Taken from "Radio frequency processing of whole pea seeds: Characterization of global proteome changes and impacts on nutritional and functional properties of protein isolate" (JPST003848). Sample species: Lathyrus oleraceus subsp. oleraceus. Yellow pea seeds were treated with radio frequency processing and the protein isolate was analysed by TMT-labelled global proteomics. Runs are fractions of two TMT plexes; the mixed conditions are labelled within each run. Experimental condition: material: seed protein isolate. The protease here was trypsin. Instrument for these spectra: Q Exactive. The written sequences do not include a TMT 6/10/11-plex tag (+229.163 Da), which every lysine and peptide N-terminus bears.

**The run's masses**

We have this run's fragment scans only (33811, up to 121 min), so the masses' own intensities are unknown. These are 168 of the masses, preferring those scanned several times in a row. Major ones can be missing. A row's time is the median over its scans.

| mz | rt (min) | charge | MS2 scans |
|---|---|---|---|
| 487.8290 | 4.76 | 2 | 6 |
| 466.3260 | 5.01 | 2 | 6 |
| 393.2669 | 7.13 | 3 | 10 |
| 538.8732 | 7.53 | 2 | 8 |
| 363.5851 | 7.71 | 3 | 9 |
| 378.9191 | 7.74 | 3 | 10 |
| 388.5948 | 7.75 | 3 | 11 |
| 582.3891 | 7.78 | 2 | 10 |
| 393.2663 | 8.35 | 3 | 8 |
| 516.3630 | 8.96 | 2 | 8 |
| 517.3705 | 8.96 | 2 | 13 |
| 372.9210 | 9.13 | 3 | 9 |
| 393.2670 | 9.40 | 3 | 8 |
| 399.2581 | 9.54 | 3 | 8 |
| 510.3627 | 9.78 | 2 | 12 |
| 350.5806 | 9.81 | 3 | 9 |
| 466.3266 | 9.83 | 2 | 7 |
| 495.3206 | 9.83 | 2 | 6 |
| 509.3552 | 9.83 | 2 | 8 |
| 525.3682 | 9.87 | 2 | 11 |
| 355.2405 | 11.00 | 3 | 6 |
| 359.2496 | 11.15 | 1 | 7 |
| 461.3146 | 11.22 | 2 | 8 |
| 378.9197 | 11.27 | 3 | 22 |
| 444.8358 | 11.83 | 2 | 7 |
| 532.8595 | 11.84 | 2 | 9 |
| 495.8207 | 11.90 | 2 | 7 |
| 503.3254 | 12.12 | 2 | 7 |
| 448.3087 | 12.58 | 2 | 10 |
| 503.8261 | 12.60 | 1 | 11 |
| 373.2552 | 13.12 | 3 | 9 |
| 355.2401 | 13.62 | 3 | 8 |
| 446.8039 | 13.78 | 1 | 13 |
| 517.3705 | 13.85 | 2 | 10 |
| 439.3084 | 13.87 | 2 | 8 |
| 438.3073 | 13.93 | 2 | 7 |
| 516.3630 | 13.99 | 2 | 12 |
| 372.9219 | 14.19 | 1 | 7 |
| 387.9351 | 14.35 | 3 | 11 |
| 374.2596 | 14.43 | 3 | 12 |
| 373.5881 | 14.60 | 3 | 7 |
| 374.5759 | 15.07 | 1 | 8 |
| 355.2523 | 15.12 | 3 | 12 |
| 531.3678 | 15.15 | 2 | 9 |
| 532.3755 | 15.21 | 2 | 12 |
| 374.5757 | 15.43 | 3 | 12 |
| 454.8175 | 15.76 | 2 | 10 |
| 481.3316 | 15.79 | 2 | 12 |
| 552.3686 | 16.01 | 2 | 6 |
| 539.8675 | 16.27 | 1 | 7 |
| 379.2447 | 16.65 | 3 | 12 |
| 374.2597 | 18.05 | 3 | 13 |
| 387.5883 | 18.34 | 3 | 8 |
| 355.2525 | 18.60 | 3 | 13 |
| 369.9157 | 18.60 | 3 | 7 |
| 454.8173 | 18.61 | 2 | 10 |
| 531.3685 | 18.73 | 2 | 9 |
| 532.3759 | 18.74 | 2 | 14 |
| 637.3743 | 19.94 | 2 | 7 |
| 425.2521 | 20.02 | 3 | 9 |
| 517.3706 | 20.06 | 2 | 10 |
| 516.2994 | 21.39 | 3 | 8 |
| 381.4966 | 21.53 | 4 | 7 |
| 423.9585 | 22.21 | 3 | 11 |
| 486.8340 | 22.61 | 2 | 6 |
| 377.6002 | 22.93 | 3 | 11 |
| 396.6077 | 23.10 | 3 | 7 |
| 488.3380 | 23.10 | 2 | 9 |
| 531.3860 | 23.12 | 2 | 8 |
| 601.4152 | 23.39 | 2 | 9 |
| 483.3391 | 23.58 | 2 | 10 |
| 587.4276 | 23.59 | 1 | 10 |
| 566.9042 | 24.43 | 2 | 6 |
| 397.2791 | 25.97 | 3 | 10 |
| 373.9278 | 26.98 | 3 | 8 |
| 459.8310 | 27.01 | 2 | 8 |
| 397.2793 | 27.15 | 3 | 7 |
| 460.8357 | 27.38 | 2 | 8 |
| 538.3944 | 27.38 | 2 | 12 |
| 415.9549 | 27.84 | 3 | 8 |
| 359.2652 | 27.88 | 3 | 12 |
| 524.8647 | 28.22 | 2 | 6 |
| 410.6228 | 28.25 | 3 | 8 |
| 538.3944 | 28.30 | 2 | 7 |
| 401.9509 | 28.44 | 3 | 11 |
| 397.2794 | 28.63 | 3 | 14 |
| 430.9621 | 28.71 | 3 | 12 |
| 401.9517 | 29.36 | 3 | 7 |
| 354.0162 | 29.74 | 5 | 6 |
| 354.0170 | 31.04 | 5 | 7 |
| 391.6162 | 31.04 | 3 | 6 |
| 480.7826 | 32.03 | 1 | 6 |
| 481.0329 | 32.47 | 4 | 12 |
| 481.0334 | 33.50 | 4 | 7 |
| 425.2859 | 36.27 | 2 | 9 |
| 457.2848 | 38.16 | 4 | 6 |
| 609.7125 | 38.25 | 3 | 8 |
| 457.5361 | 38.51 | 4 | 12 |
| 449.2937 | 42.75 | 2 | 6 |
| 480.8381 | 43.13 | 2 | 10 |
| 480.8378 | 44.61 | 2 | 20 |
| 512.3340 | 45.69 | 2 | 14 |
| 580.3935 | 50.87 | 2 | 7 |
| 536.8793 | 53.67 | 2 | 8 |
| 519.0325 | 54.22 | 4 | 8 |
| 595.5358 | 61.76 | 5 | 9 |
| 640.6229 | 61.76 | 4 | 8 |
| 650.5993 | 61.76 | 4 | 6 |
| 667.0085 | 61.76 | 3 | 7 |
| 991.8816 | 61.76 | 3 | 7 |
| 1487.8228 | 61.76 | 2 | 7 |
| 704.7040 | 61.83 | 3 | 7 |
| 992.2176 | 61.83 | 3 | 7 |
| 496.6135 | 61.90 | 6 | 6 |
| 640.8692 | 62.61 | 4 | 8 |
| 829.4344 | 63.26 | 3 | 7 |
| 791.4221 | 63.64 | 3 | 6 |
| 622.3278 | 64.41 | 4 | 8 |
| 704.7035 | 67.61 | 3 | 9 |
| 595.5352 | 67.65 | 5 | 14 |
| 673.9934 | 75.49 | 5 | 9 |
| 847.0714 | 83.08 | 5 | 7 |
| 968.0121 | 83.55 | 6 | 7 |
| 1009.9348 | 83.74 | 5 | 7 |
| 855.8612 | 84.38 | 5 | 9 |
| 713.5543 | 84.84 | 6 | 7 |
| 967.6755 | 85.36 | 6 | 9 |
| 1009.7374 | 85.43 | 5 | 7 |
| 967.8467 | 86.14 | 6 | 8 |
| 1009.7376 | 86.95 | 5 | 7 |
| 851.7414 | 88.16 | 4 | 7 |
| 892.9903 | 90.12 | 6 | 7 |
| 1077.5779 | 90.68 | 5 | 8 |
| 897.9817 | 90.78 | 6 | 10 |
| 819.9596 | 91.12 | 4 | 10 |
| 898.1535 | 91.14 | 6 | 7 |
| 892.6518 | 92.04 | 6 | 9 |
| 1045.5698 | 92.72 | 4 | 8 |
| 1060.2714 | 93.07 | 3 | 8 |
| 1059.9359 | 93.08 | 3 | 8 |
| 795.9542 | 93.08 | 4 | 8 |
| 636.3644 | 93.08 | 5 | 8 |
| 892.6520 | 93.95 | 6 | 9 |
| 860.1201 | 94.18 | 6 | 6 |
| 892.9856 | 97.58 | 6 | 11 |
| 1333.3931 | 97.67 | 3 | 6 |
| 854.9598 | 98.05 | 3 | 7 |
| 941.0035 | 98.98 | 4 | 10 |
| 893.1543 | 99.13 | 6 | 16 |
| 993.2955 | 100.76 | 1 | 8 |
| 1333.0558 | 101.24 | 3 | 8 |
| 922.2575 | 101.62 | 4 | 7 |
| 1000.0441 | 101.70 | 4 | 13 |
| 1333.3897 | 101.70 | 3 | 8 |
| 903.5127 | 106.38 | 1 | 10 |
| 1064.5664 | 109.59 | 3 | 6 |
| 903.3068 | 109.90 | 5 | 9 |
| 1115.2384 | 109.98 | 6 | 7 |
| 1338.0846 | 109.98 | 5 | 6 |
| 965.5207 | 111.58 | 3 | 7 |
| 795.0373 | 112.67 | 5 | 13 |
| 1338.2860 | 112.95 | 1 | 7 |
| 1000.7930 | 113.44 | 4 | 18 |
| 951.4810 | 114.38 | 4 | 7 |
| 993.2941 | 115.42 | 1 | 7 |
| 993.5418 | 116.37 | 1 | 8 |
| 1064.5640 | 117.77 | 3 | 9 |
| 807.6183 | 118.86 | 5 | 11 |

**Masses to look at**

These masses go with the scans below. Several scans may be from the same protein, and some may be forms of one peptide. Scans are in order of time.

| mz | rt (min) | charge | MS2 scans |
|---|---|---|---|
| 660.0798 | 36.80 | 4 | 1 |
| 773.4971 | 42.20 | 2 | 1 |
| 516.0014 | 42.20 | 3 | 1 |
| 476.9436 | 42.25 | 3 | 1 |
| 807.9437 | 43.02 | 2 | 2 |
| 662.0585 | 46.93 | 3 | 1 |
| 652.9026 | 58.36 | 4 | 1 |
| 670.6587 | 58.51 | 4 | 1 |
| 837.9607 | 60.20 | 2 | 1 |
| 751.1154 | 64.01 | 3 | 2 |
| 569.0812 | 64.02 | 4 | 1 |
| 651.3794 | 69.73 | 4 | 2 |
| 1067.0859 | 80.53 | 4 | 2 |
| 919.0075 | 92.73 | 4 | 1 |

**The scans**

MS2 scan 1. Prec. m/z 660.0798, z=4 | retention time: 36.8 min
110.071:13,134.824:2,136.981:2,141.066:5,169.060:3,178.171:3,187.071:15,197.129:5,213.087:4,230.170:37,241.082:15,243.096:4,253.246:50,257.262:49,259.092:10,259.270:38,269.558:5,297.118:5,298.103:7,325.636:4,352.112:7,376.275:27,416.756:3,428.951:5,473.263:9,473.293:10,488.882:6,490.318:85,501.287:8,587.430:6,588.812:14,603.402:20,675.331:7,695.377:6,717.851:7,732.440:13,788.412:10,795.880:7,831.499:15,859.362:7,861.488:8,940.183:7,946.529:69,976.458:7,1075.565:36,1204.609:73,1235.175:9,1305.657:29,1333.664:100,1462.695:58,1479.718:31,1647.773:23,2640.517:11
Assignment: KEDDEEEEQGEEEINK (0.99)
Source protein: Vicilin (P13918)
Fragment matches:
376.28: y1
490.32: y2
603.40: y3
732.44: y4
861.49: y5
587.43: b1
831.50: b3
946.53: b4
1075.57: b5
1204.61: b6
1333.66: b7
1462.70: b8
795.88: b9²⁺
1647.77: b10
473.29: y2-NH3
1305.66: a7
169.06: int GE-H2O
187.07: int GE
241.08: int EE-H2O
259.09: int EE
230.17: intact tag

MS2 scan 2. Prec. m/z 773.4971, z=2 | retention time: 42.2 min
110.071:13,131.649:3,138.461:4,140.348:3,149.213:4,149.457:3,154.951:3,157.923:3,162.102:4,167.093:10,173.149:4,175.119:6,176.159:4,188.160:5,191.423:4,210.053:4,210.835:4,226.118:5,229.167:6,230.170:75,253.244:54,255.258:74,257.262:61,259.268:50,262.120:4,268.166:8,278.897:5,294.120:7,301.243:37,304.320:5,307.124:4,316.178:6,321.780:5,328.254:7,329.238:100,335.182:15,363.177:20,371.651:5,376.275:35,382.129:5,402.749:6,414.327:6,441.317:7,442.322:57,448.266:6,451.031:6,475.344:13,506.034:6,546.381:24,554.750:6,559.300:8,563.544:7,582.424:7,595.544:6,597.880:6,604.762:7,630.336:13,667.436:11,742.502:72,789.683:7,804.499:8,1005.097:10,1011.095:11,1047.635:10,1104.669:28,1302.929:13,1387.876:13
Assignment: VIPAGHPVAVK (0.99)
Source protein: Vicilin (P13918)
Fragment matches:
376.28: y1
475.34: y2
546.38: y3
742.50: y5
1104.67: y9
329.24: b1
442.32: b2
667.44: b5
804.50: b6
402.75: b6²⁺
301.24: a1
414.33: a2
226.12: int PAG
268.17: int PVA
363.18: int PAGH
559.30: int PAGHPV
110.07: Imm-H
230.17: intact tag

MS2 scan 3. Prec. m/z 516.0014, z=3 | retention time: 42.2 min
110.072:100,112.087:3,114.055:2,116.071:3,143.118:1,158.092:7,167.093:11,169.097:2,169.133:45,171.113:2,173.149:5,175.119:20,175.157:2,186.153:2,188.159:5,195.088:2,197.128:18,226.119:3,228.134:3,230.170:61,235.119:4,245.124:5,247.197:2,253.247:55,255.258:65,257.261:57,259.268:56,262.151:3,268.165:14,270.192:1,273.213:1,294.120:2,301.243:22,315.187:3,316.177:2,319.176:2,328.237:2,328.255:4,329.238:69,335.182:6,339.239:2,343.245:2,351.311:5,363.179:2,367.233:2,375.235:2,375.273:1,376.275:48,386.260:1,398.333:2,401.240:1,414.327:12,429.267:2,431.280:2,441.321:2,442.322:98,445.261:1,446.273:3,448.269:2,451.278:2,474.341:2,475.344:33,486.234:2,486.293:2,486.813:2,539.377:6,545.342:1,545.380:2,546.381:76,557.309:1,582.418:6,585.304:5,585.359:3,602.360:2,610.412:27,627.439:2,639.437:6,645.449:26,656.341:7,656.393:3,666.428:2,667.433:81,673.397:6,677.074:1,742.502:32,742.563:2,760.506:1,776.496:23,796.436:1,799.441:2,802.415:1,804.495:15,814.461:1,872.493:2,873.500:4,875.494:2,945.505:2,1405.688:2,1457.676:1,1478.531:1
Same neutral mass as scan 2, at another charge and at about the same time. Recurring here: scan 2's b1, b2, b5, b6, y1, y2, y3 and y5.
Assignment: VIPAGHPVAVK (0.99)
Source protein: Vicilin (P13918)
Fragment matches:
376.28: y1
475.34: y2
546.38: y3
645.45: y4
742.50: y5
329.24: b1
442.32: b2
539.38: b3
610.41: b4
667.43: b5
804.50: b6
451.28: b7²⁺
627.44: y4-H2O
301.24: a1
414.33: a2
582.42: a4
639.44: a5
776.50: a6
143.12: int VA-CO
167.09: int GH-CO
169.10: int PA
169.13: int PV-CO
171.11: int VA
195.09: int GH
197.13: int PV
226.12: int PAG
235.12: int HP
268.17: int PVA
363.18: int PAGH
367.23: int PVAV
110.07: Imm-H
230.17: intact tag

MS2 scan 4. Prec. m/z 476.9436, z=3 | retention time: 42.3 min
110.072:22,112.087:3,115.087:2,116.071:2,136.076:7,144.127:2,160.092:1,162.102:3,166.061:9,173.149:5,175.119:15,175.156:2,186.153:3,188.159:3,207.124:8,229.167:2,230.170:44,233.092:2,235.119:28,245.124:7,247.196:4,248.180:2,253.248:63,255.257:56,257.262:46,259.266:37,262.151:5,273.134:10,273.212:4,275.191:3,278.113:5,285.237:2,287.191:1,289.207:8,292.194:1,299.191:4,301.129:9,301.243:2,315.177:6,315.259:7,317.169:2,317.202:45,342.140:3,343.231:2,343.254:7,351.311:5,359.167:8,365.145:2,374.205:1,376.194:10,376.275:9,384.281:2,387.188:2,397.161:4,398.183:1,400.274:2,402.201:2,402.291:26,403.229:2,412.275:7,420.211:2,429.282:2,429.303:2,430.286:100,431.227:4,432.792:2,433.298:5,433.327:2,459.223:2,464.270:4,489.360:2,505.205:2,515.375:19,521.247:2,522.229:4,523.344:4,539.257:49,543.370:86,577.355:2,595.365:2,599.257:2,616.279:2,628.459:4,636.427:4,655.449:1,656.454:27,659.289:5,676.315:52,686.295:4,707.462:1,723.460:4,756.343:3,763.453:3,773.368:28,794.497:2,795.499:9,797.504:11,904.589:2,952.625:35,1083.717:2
Assignment: SLLLPHYNSR (0.50); alternatively SILLPHYNSR (0.50)
Source protein: Vicilin (P13918)
Fragment matches for the first candidate:
175.12: y1
262.15: y2
376.19: y3
539.26: y4
676.32: y5
773.37: y6
387.19: y6²⁺
317.20: b1
430.29: b2
543.37: b3
656.45: b4
245.12: y2-NH3
359.17: y3-NH3
521.25: y4-H2O
522.23: y4-NH3
659.29: y5-NH3
756.34: y6-NH3
412.28: b2-H2O
289.21: a1
402.29: a2
515.38: a3
628.46: a4
207.12: int PH-CO
235.12: int PH
273.13: int HY-CO
278.11: int YN
301.13: int HY
365.15: int YNS
398.18: int PHY
599.26: int PHYNS
110.07: Imm-H
112.09: Imm-R-NH3
136.08: Imm-Y
230.17: intact tag

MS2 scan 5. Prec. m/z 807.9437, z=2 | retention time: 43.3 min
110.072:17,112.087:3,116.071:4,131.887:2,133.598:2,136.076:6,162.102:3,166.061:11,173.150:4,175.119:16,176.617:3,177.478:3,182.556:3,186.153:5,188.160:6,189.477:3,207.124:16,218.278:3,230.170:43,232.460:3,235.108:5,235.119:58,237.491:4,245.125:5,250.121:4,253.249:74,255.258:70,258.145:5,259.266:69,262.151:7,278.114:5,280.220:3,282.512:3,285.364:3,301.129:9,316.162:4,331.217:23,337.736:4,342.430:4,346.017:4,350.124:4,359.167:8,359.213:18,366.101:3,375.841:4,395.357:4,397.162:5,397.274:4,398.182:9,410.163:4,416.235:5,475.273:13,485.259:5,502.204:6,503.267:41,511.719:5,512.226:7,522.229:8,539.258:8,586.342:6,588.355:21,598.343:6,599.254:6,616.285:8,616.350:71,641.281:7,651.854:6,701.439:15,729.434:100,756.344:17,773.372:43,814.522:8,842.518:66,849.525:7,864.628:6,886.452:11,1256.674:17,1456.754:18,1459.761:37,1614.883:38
Assignment: EGSLLLPHYNSR (0.50); alternatively EGSILLPHYNSR (0.50)
Source protein: Vicilin (P13918)
Fragment matches for the first candidate:
175.12: y1
262.15: y2
539.26: y4
773.37: y6
886.45: y7
1256.67: y11
359.21: b1
416.24: b2
503.27: b3
616.35: b4
729.43: b5
842.52: b6
245.13: y2-NH3
359.17: y3-NH3
522.23: y4-NH3
756.34: y6-NH3
485.26: b3-H2O
598.34: b4-H2O
331.22: a1
475.27: a3
588.36: a4
701.44: a5
814.52: a6
1614.88: precursor
207.12: int PH-CO
235.12: int PH
250.12: int YN-CO
258.15: int GSL
278.11: int YN
301.13: int HY
398.18: int PHY
502.20: int HYNS
512.23: int PHYN
599.25: int PHYNS
110.07: Imm-H
112.09: Imm-R-NH3
136.08: Imm-Y
230.17: intact tag

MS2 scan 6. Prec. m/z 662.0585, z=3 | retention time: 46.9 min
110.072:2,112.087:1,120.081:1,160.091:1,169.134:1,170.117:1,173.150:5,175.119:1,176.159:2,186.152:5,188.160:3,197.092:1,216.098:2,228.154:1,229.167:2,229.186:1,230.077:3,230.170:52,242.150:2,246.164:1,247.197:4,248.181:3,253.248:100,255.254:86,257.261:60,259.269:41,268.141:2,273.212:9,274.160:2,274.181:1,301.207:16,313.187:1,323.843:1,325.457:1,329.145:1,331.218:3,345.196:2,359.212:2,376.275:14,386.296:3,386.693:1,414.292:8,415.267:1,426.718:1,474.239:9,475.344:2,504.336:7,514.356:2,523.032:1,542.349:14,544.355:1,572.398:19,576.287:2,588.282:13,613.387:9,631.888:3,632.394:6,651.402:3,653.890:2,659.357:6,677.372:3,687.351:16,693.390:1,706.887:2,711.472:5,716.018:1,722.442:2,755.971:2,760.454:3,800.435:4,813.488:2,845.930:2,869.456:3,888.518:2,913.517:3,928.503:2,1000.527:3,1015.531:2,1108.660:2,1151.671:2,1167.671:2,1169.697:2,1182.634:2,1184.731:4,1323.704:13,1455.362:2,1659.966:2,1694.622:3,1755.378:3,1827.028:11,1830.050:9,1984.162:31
Assignment: EDNVISQIQRPVK (0.90)
Source protein: Vicilin (P13918)
Fragment matches:
376.28: y1
475.34: y2
572.40: y3
1184.73: y8
755.97: y11²⁺
813.49: y12²⁺
359.21: b1
474.24: b2
588.28: b3
687.35: b4
800.44: b5
1015.53: b7
706.89: b10²⁺
711.47: y4-NH3
869.46: b6-H2O
331.22: a1
659.36: a4
1984.16: precursor
112.09: Imm-R-NH3
230.17: intact tag

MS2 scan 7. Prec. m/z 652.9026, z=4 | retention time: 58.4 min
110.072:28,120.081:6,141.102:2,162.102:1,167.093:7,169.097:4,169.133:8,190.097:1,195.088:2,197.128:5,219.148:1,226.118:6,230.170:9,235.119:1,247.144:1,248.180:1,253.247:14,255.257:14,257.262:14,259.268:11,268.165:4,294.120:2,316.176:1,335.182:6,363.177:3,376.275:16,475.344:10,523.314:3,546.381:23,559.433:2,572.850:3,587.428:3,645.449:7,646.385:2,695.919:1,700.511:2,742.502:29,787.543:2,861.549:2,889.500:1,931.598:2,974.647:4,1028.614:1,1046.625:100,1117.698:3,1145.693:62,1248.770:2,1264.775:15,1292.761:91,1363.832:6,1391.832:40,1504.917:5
Compared with scan 3, this peptide measures about 1062.60 Da heavier. Shared peaks include scan 3's y1, y2, y3, y4 and y5. Shifted by that mass: scan 3's b1 to 1391.83 (b9 here), b2 to 1504.92 (b10 here).
Assignment: KLSSGDVFVIPAGHPVAVK (0.99)
Source protein: Vicilin (P13918)
Fragment matches:
376.28: y1
475.34: y2
546.38: y3
645.45: y4
742.50: y5
587.43: b1
700.51: b2
787.54: b3
931.60: b5
1046.63: b6
1145.69: b7
1292.76: b8
1391.83: b9
1504.92: b10
1028.61: b6-H2O
559.43: a1
1117.70: a7
1363.83: a9
141.10: int PA-CO
167.09: int GH-CO
169.10: int PA
169.13: int PV-CO
195.09: int GH
197.13: int PV
219.15: int VF-CO
226.12: int PAG
235.12: int HP
247.14: int VF
268.17: int PVA
363.18: int PAGH
110.07: Imm-H
120.08: Imm-F
230.17: intact tag

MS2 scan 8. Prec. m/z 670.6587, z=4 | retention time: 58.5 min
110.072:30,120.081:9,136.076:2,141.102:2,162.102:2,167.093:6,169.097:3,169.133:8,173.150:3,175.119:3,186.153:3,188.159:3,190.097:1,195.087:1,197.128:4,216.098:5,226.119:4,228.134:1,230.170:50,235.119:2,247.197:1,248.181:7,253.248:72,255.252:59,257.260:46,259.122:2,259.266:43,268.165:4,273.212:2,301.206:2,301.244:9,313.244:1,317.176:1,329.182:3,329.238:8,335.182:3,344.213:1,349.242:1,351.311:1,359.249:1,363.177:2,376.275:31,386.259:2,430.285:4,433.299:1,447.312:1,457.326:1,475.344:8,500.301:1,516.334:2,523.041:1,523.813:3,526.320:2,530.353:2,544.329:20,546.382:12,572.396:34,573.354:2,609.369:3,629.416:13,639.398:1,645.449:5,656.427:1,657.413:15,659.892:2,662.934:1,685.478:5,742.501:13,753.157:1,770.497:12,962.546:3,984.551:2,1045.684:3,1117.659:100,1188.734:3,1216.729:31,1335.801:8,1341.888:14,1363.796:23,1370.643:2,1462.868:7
Compared with scan 7, this peptide measures about 71.02 Da heavier. Recurring here: that scan's y1, y2, y3, y4 and y5. Moved by the same mass: that scan's b6 to 1117.66 (b7 here), b7 to 1216.73 (b8 here), b8 to 1363.80 (b9 here), b9 to 1462.87 (b10 here).
Assignment: AKLSSGDVFVIPAGHPVAVK (0.99)
Source protein: Vicilin (P13918)
Fragment matches:
376.28: y1
475.34: y2
546.38: y3
645.45: y4
742.50: y5
301.21: b1
1117.66: b7
1216.73: b8
1363.80: b9
1462.87: b10
359.25: y1-NH3
544.33: y9-NH3²⁺
273.21: a1
1188.73: a8
1335.80: a9
226.12: int PAG
268.17: int PVA
363.18: int PAGH
110.07: Imm-H
120.08: Imm-F
230.17: intact tag

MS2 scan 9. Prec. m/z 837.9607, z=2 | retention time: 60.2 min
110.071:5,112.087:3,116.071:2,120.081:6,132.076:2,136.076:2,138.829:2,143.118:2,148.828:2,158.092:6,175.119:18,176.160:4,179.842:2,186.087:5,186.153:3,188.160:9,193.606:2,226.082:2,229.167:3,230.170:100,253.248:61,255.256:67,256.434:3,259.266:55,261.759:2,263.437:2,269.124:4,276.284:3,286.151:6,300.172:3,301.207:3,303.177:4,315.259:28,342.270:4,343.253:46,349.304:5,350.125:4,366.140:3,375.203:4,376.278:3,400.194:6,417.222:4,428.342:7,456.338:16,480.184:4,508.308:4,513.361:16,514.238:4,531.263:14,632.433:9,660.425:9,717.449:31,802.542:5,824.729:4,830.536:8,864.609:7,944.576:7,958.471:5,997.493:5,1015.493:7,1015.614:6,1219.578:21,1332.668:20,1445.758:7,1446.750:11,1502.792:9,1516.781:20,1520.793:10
Assignment: LLGFGINAENNQR (0.99)
Source protein: Vicilin (P13918)
Fragment matches:
175.12: y1
303.18: y2
417.22: y3
531.26: y4
958.47: y8
1015.49: y9
1219.58: y11
1332.67: y12
343.25: b1
456.34: b2
513.36: b3
660.43: b4
717.45: b5
830.54: b6
944.58: b7
1015.61: b8
158.09: y1-NH3
286.15: y2-NH3
400.19: y3-NH3
514.24: y4-NH3
315.26: a1
428.34: a2
632.43: a4
802.54: a6
375.20: int LGFG
112.09: Imm-R-NH3
120.08: Imm-F
230.17: intact tag

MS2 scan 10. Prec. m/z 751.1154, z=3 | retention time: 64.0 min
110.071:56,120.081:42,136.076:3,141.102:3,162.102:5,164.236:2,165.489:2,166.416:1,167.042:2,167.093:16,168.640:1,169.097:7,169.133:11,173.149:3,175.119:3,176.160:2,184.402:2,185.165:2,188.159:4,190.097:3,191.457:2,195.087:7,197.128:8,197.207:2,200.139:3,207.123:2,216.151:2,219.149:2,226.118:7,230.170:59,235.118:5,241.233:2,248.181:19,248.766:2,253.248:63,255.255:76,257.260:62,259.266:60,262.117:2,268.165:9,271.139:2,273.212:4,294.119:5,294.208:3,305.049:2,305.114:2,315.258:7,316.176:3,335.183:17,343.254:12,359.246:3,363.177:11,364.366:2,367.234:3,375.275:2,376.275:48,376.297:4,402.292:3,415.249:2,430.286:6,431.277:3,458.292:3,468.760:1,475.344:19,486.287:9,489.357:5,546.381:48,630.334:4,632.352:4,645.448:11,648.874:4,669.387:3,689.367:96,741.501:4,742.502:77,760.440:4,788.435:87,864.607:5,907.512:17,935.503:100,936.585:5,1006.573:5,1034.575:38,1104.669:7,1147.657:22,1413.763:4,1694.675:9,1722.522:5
Against scan 7, this peptide measures about 357.26 Da lighter. Shared peaks include that scan's y1, y2, y3, y4 and y5. Shifted by that mass: scan 7's b2 to 343.25 (b1 here), b3 to 430.29 (b2 here), b6 to 689.37 (b5 here), b7 to 788.44 (b6 here), b8 to 935.50 (b7 here).
Assignment: LSSGDVFVIPAGHPVAVK (0.99)
Source protein: Vicilin (P13918)
Fragment matches:
376.28: y1
475.34: y2
546.38: y3
645.45: y4
742.50: y5
936.59: y7
1104.67: y9
343.25: b1
430.29: b2
689.37: b5
788.44: b6
935.50: b7
1034.58: b8
1147.66: b9
359.25: y1-NH3
315.26: a1
402.29: a2
760.44: a6
907.51: a7
1006.57: a8
141.10: int PA-CO
167.09: int GH-CO
169.10: int PA
169.13: int PV-CO
195.09: int GH
197.13: int PV
207.12: int HP-CO
226.12: int PAG
235.12: int HP
268.17: int PVA
363.18: int PAGH
367.23: int PVAV
110.07: Imm-H
120.08: Imm-F
230.17: intact tag

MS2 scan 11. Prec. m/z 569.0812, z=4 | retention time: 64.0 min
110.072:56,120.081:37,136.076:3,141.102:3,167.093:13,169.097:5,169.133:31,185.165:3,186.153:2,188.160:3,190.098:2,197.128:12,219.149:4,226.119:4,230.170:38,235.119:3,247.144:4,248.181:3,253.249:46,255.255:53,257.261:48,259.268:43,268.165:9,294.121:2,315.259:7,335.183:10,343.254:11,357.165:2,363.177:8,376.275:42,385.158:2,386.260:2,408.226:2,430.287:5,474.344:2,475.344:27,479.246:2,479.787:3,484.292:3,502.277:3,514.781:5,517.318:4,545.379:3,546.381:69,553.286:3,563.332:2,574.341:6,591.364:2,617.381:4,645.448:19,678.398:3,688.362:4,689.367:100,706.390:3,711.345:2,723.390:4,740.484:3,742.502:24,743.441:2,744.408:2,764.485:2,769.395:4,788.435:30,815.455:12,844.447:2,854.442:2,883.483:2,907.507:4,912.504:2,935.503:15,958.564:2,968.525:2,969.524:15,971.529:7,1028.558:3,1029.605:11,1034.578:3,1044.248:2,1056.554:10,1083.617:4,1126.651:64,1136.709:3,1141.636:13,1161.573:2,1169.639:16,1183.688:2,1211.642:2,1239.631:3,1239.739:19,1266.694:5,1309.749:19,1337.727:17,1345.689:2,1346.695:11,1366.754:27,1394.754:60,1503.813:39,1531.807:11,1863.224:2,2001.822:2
Assignment: no peptide assigned

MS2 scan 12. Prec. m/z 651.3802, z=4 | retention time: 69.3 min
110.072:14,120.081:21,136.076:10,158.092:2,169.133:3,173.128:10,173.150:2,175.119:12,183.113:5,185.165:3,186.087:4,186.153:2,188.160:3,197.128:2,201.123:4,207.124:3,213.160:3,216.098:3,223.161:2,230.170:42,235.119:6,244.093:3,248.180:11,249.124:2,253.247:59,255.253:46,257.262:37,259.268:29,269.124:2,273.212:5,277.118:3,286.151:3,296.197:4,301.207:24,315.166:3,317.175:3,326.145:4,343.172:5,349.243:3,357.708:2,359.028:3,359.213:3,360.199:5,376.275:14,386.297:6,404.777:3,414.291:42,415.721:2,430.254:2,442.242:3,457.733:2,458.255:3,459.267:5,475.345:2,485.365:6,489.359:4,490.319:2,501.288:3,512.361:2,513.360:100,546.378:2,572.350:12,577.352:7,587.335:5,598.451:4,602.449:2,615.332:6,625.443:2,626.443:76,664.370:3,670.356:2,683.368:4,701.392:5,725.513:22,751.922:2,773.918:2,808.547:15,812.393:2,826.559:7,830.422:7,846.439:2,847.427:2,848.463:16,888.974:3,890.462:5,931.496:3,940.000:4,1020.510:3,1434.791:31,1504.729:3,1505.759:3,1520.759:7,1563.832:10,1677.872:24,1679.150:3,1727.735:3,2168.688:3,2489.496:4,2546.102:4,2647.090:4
Assignment: AIVIVTVNEGKGDFELVGQR (0.99)
Source protein: Vicilin (P13918)
Fragment matches:
175.12: y1
360.20: y3
459.27: y4
572.35: y5
701.39: y6
848.46: y7
1020.51: y9
1434.79: y11
1563.83: y12
1677.87: y13
888.97: y14²⁺
301.21: b1
414.29: b2
513.36: b3
626.44: b4
725.51: b5
826.56: b6
158.09: y1-NH3
286.15: y2-NH3
343.17: y3-NH3
442.24: y4-NH3
808.55: b6-H2O
273.21: a1
386.30: a2
485.37: a3
598.45: a4
173.13: int VT-CO
183.11: int VT-H2O
185.17: int IV-CO
186.09: int GQ
201.12: int VT
213.16: int IV
216.10: int NE-CO
244.09: int NE
249.12: int FE-CO
277.12: int FE
315.17: int TVN
587.34: int GKGD
120.08: Imm-F
230.17: intact tag

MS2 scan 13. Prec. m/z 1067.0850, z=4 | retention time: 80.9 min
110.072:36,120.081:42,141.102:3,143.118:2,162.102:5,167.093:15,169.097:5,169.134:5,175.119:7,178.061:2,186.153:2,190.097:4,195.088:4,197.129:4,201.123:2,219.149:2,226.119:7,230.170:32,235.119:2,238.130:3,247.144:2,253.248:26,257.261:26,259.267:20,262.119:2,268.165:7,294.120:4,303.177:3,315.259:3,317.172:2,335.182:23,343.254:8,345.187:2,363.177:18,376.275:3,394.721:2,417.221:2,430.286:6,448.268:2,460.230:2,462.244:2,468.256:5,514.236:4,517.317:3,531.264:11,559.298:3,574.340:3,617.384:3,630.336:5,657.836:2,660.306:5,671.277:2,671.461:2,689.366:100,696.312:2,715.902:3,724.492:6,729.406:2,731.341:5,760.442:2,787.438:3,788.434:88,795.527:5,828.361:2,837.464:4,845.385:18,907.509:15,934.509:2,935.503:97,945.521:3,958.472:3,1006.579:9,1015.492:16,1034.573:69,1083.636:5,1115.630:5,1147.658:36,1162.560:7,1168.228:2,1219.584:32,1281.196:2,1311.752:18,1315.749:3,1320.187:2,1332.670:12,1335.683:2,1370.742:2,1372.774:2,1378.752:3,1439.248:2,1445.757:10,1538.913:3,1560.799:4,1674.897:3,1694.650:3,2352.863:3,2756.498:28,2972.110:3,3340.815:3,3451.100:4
Relative to scan 10, this peptide measures about 2013.99 Da heavier. The peaks in common include scan 10's b1, b2, b5, b6, b7, b8 and b9. Moved by the same mass: scan 10's y5 to 2756.50 (y24 here).
Assignment: LSSGDVFVIPAGHPVAVKASSNLDLLGFGINAENNQR (0.99)
Source protein: Vicilin (P13918)
Fragment matches:
175.12: y1
303.18: y2
417.22: y3
531.26: y4
660.31: y5
731.34: y6
845.39: y7
958.47: y8
1015.49: y9
1162.56: y10
1219.58: y11
1332.67: y12
1445.76: y13
2756.50: y24
1378.75: y24²⁺
343.25: b1
430.29: b2
517.32: b3
574.34: b4
689.37: b5
788.43: b6
935.50: b7
1034.57: b8
1147.66: b9
1315.75: b11
1372.77: b12
514.24: y4-NH3
828.36: y7-NH3
657.84: y12-H2O²⁺
315.26: a1
760.44: a6
907.51: a7
1006.58: a8
141.10: int PA-CO
167.09: int GH-CO
169.10: int PA
169.13: int PV-CO
195.09: int GH
197.13: int PV
219.15: int VF-CO
226.12: int PAG
235.12: int HP
247.14: int VF
262.12: int GFG
268.17: int PVA
363.18: int PAGH
460.23: int PAGHP
559.30: int PAGHPV
724.49: int PVAVK
795.53: int PVAVKA
110.07: Imm-H
120.08: Imm-F
230.17: intact tag

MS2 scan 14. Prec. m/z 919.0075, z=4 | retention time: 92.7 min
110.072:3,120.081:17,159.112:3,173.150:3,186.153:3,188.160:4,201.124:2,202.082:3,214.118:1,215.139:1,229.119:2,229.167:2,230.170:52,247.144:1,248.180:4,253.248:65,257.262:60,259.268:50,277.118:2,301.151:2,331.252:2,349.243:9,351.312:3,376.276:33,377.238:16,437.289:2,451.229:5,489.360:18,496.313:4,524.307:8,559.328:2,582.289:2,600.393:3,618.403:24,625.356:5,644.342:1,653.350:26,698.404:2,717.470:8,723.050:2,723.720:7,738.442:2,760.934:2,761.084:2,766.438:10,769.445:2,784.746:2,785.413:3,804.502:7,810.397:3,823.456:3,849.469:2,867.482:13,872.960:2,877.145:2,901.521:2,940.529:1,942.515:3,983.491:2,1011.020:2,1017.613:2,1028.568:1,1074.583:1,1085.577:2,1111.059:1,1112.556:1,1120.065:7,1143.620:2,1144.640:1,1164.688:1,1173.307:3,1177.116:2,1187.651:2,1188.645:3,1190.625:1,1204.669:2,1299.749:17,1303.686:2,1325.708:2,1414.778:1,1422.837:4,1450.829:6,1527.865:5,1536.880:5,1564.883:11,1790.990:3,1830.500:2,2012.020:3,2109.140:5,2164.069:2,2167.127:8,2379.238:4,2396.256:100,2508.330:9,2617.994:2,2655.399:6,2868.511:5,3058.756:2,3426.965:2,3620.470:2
Assignment: FFEITPEKNPQLQDLDIFVNSVEIK with a sodium ion in place of a proton (+21.982 Da) (unlocalised) (0.90)
Source protein: Vicilin (P13918)
Fragment matches:
376.28: y1
489.36: y2
618.40: y3
717.47: y4
804.50: y5
1017.61: y7
1164.69: y8
1414.78: y10
1527.87: y11
942.52: y14²⁺
2109.14: y16
377.24: b1
524.31: b2
653.35: b3
766.44: b4
867.48: b5
1450.83: b8
1564.88: b9
2396.26: b16
600.39: y3-H2O
901.52: y6-NH3
849.47: b5-H2O
2379.24: b16-NH3
349.24: a1
496.31: a2
625.36: a3
738.44: a4
1422.84: a8
1536.88: a9
201.12: int DL-CO
202.08: int NS
214.12: int VN
215.14: int IT
229.12: int DL
247.14: int FV
277.12: int FE
301.15: int VNS
582.29: int PQLQD
698.40: int PEKN
120.08: Imm-F
230.17: intact tag

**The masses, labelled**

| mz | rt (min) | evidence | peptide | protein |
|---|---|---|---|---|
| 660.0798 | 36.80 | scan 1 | KEDDEEEEQGEEEINK | Vicilin (P13918) |
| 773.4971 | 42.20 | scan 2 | VIPAGHPVAVK | Vicilin (P13918) |
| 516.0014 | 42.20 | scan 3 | VIPAGHPVAVK | Vicilin (P13918) |
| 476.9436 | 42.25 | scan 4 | SLLLPHYNSR (I or L uncertain) | Vicilin (P13918) |
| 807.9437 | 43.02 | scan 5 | EGSLLLPHYNSR (I or L uncertain) | Vicilin (P13918) |
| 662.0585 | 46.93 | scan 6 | EDNVISQIQRPVK | Vicilin (P13918) |
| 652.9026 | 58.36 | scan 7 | KLSSGDVFVIPAGHPVAVK | Vicilin (P13918) |
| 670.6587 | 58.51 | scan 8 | AKLSSGDVFVIPAGHPVAVK | Vicilin (P13918) |
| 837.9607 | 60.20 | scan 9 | LLGFGINAENNQR | Vicilin (P13918) |
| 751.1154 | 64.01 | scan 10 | LSSGDVFVIPAGHPVAVK | Vicilin (P13918) |
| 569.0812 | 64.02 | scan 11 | not assigned | - |
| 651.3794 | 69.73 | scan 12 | AIVIVTVNEGKGDFELVGQR | Vicilin (P13918) |
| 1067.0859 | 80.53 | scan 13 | LSSGDVFVIPAGHPVAVKASSNLDLLGFGINAENNQR | Vicilin (P13918) |
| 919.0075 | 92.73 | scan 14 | FFEITPEKNPQLQDLDIFVNSVEIK and a sodium ion in place of a proton (+21.982 Da), position not fixed by the fragments | Vicilin (P13918) |

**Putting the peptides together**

- Scans 1, 2, 3, 4, 5, 6, 7, 8, 9, 10, 12, 13 and 14: 12 peptides of Vicilin (P13918). These scans cover residues 270-326, 335-350, 357-395 and 402-414 of its 459 residues.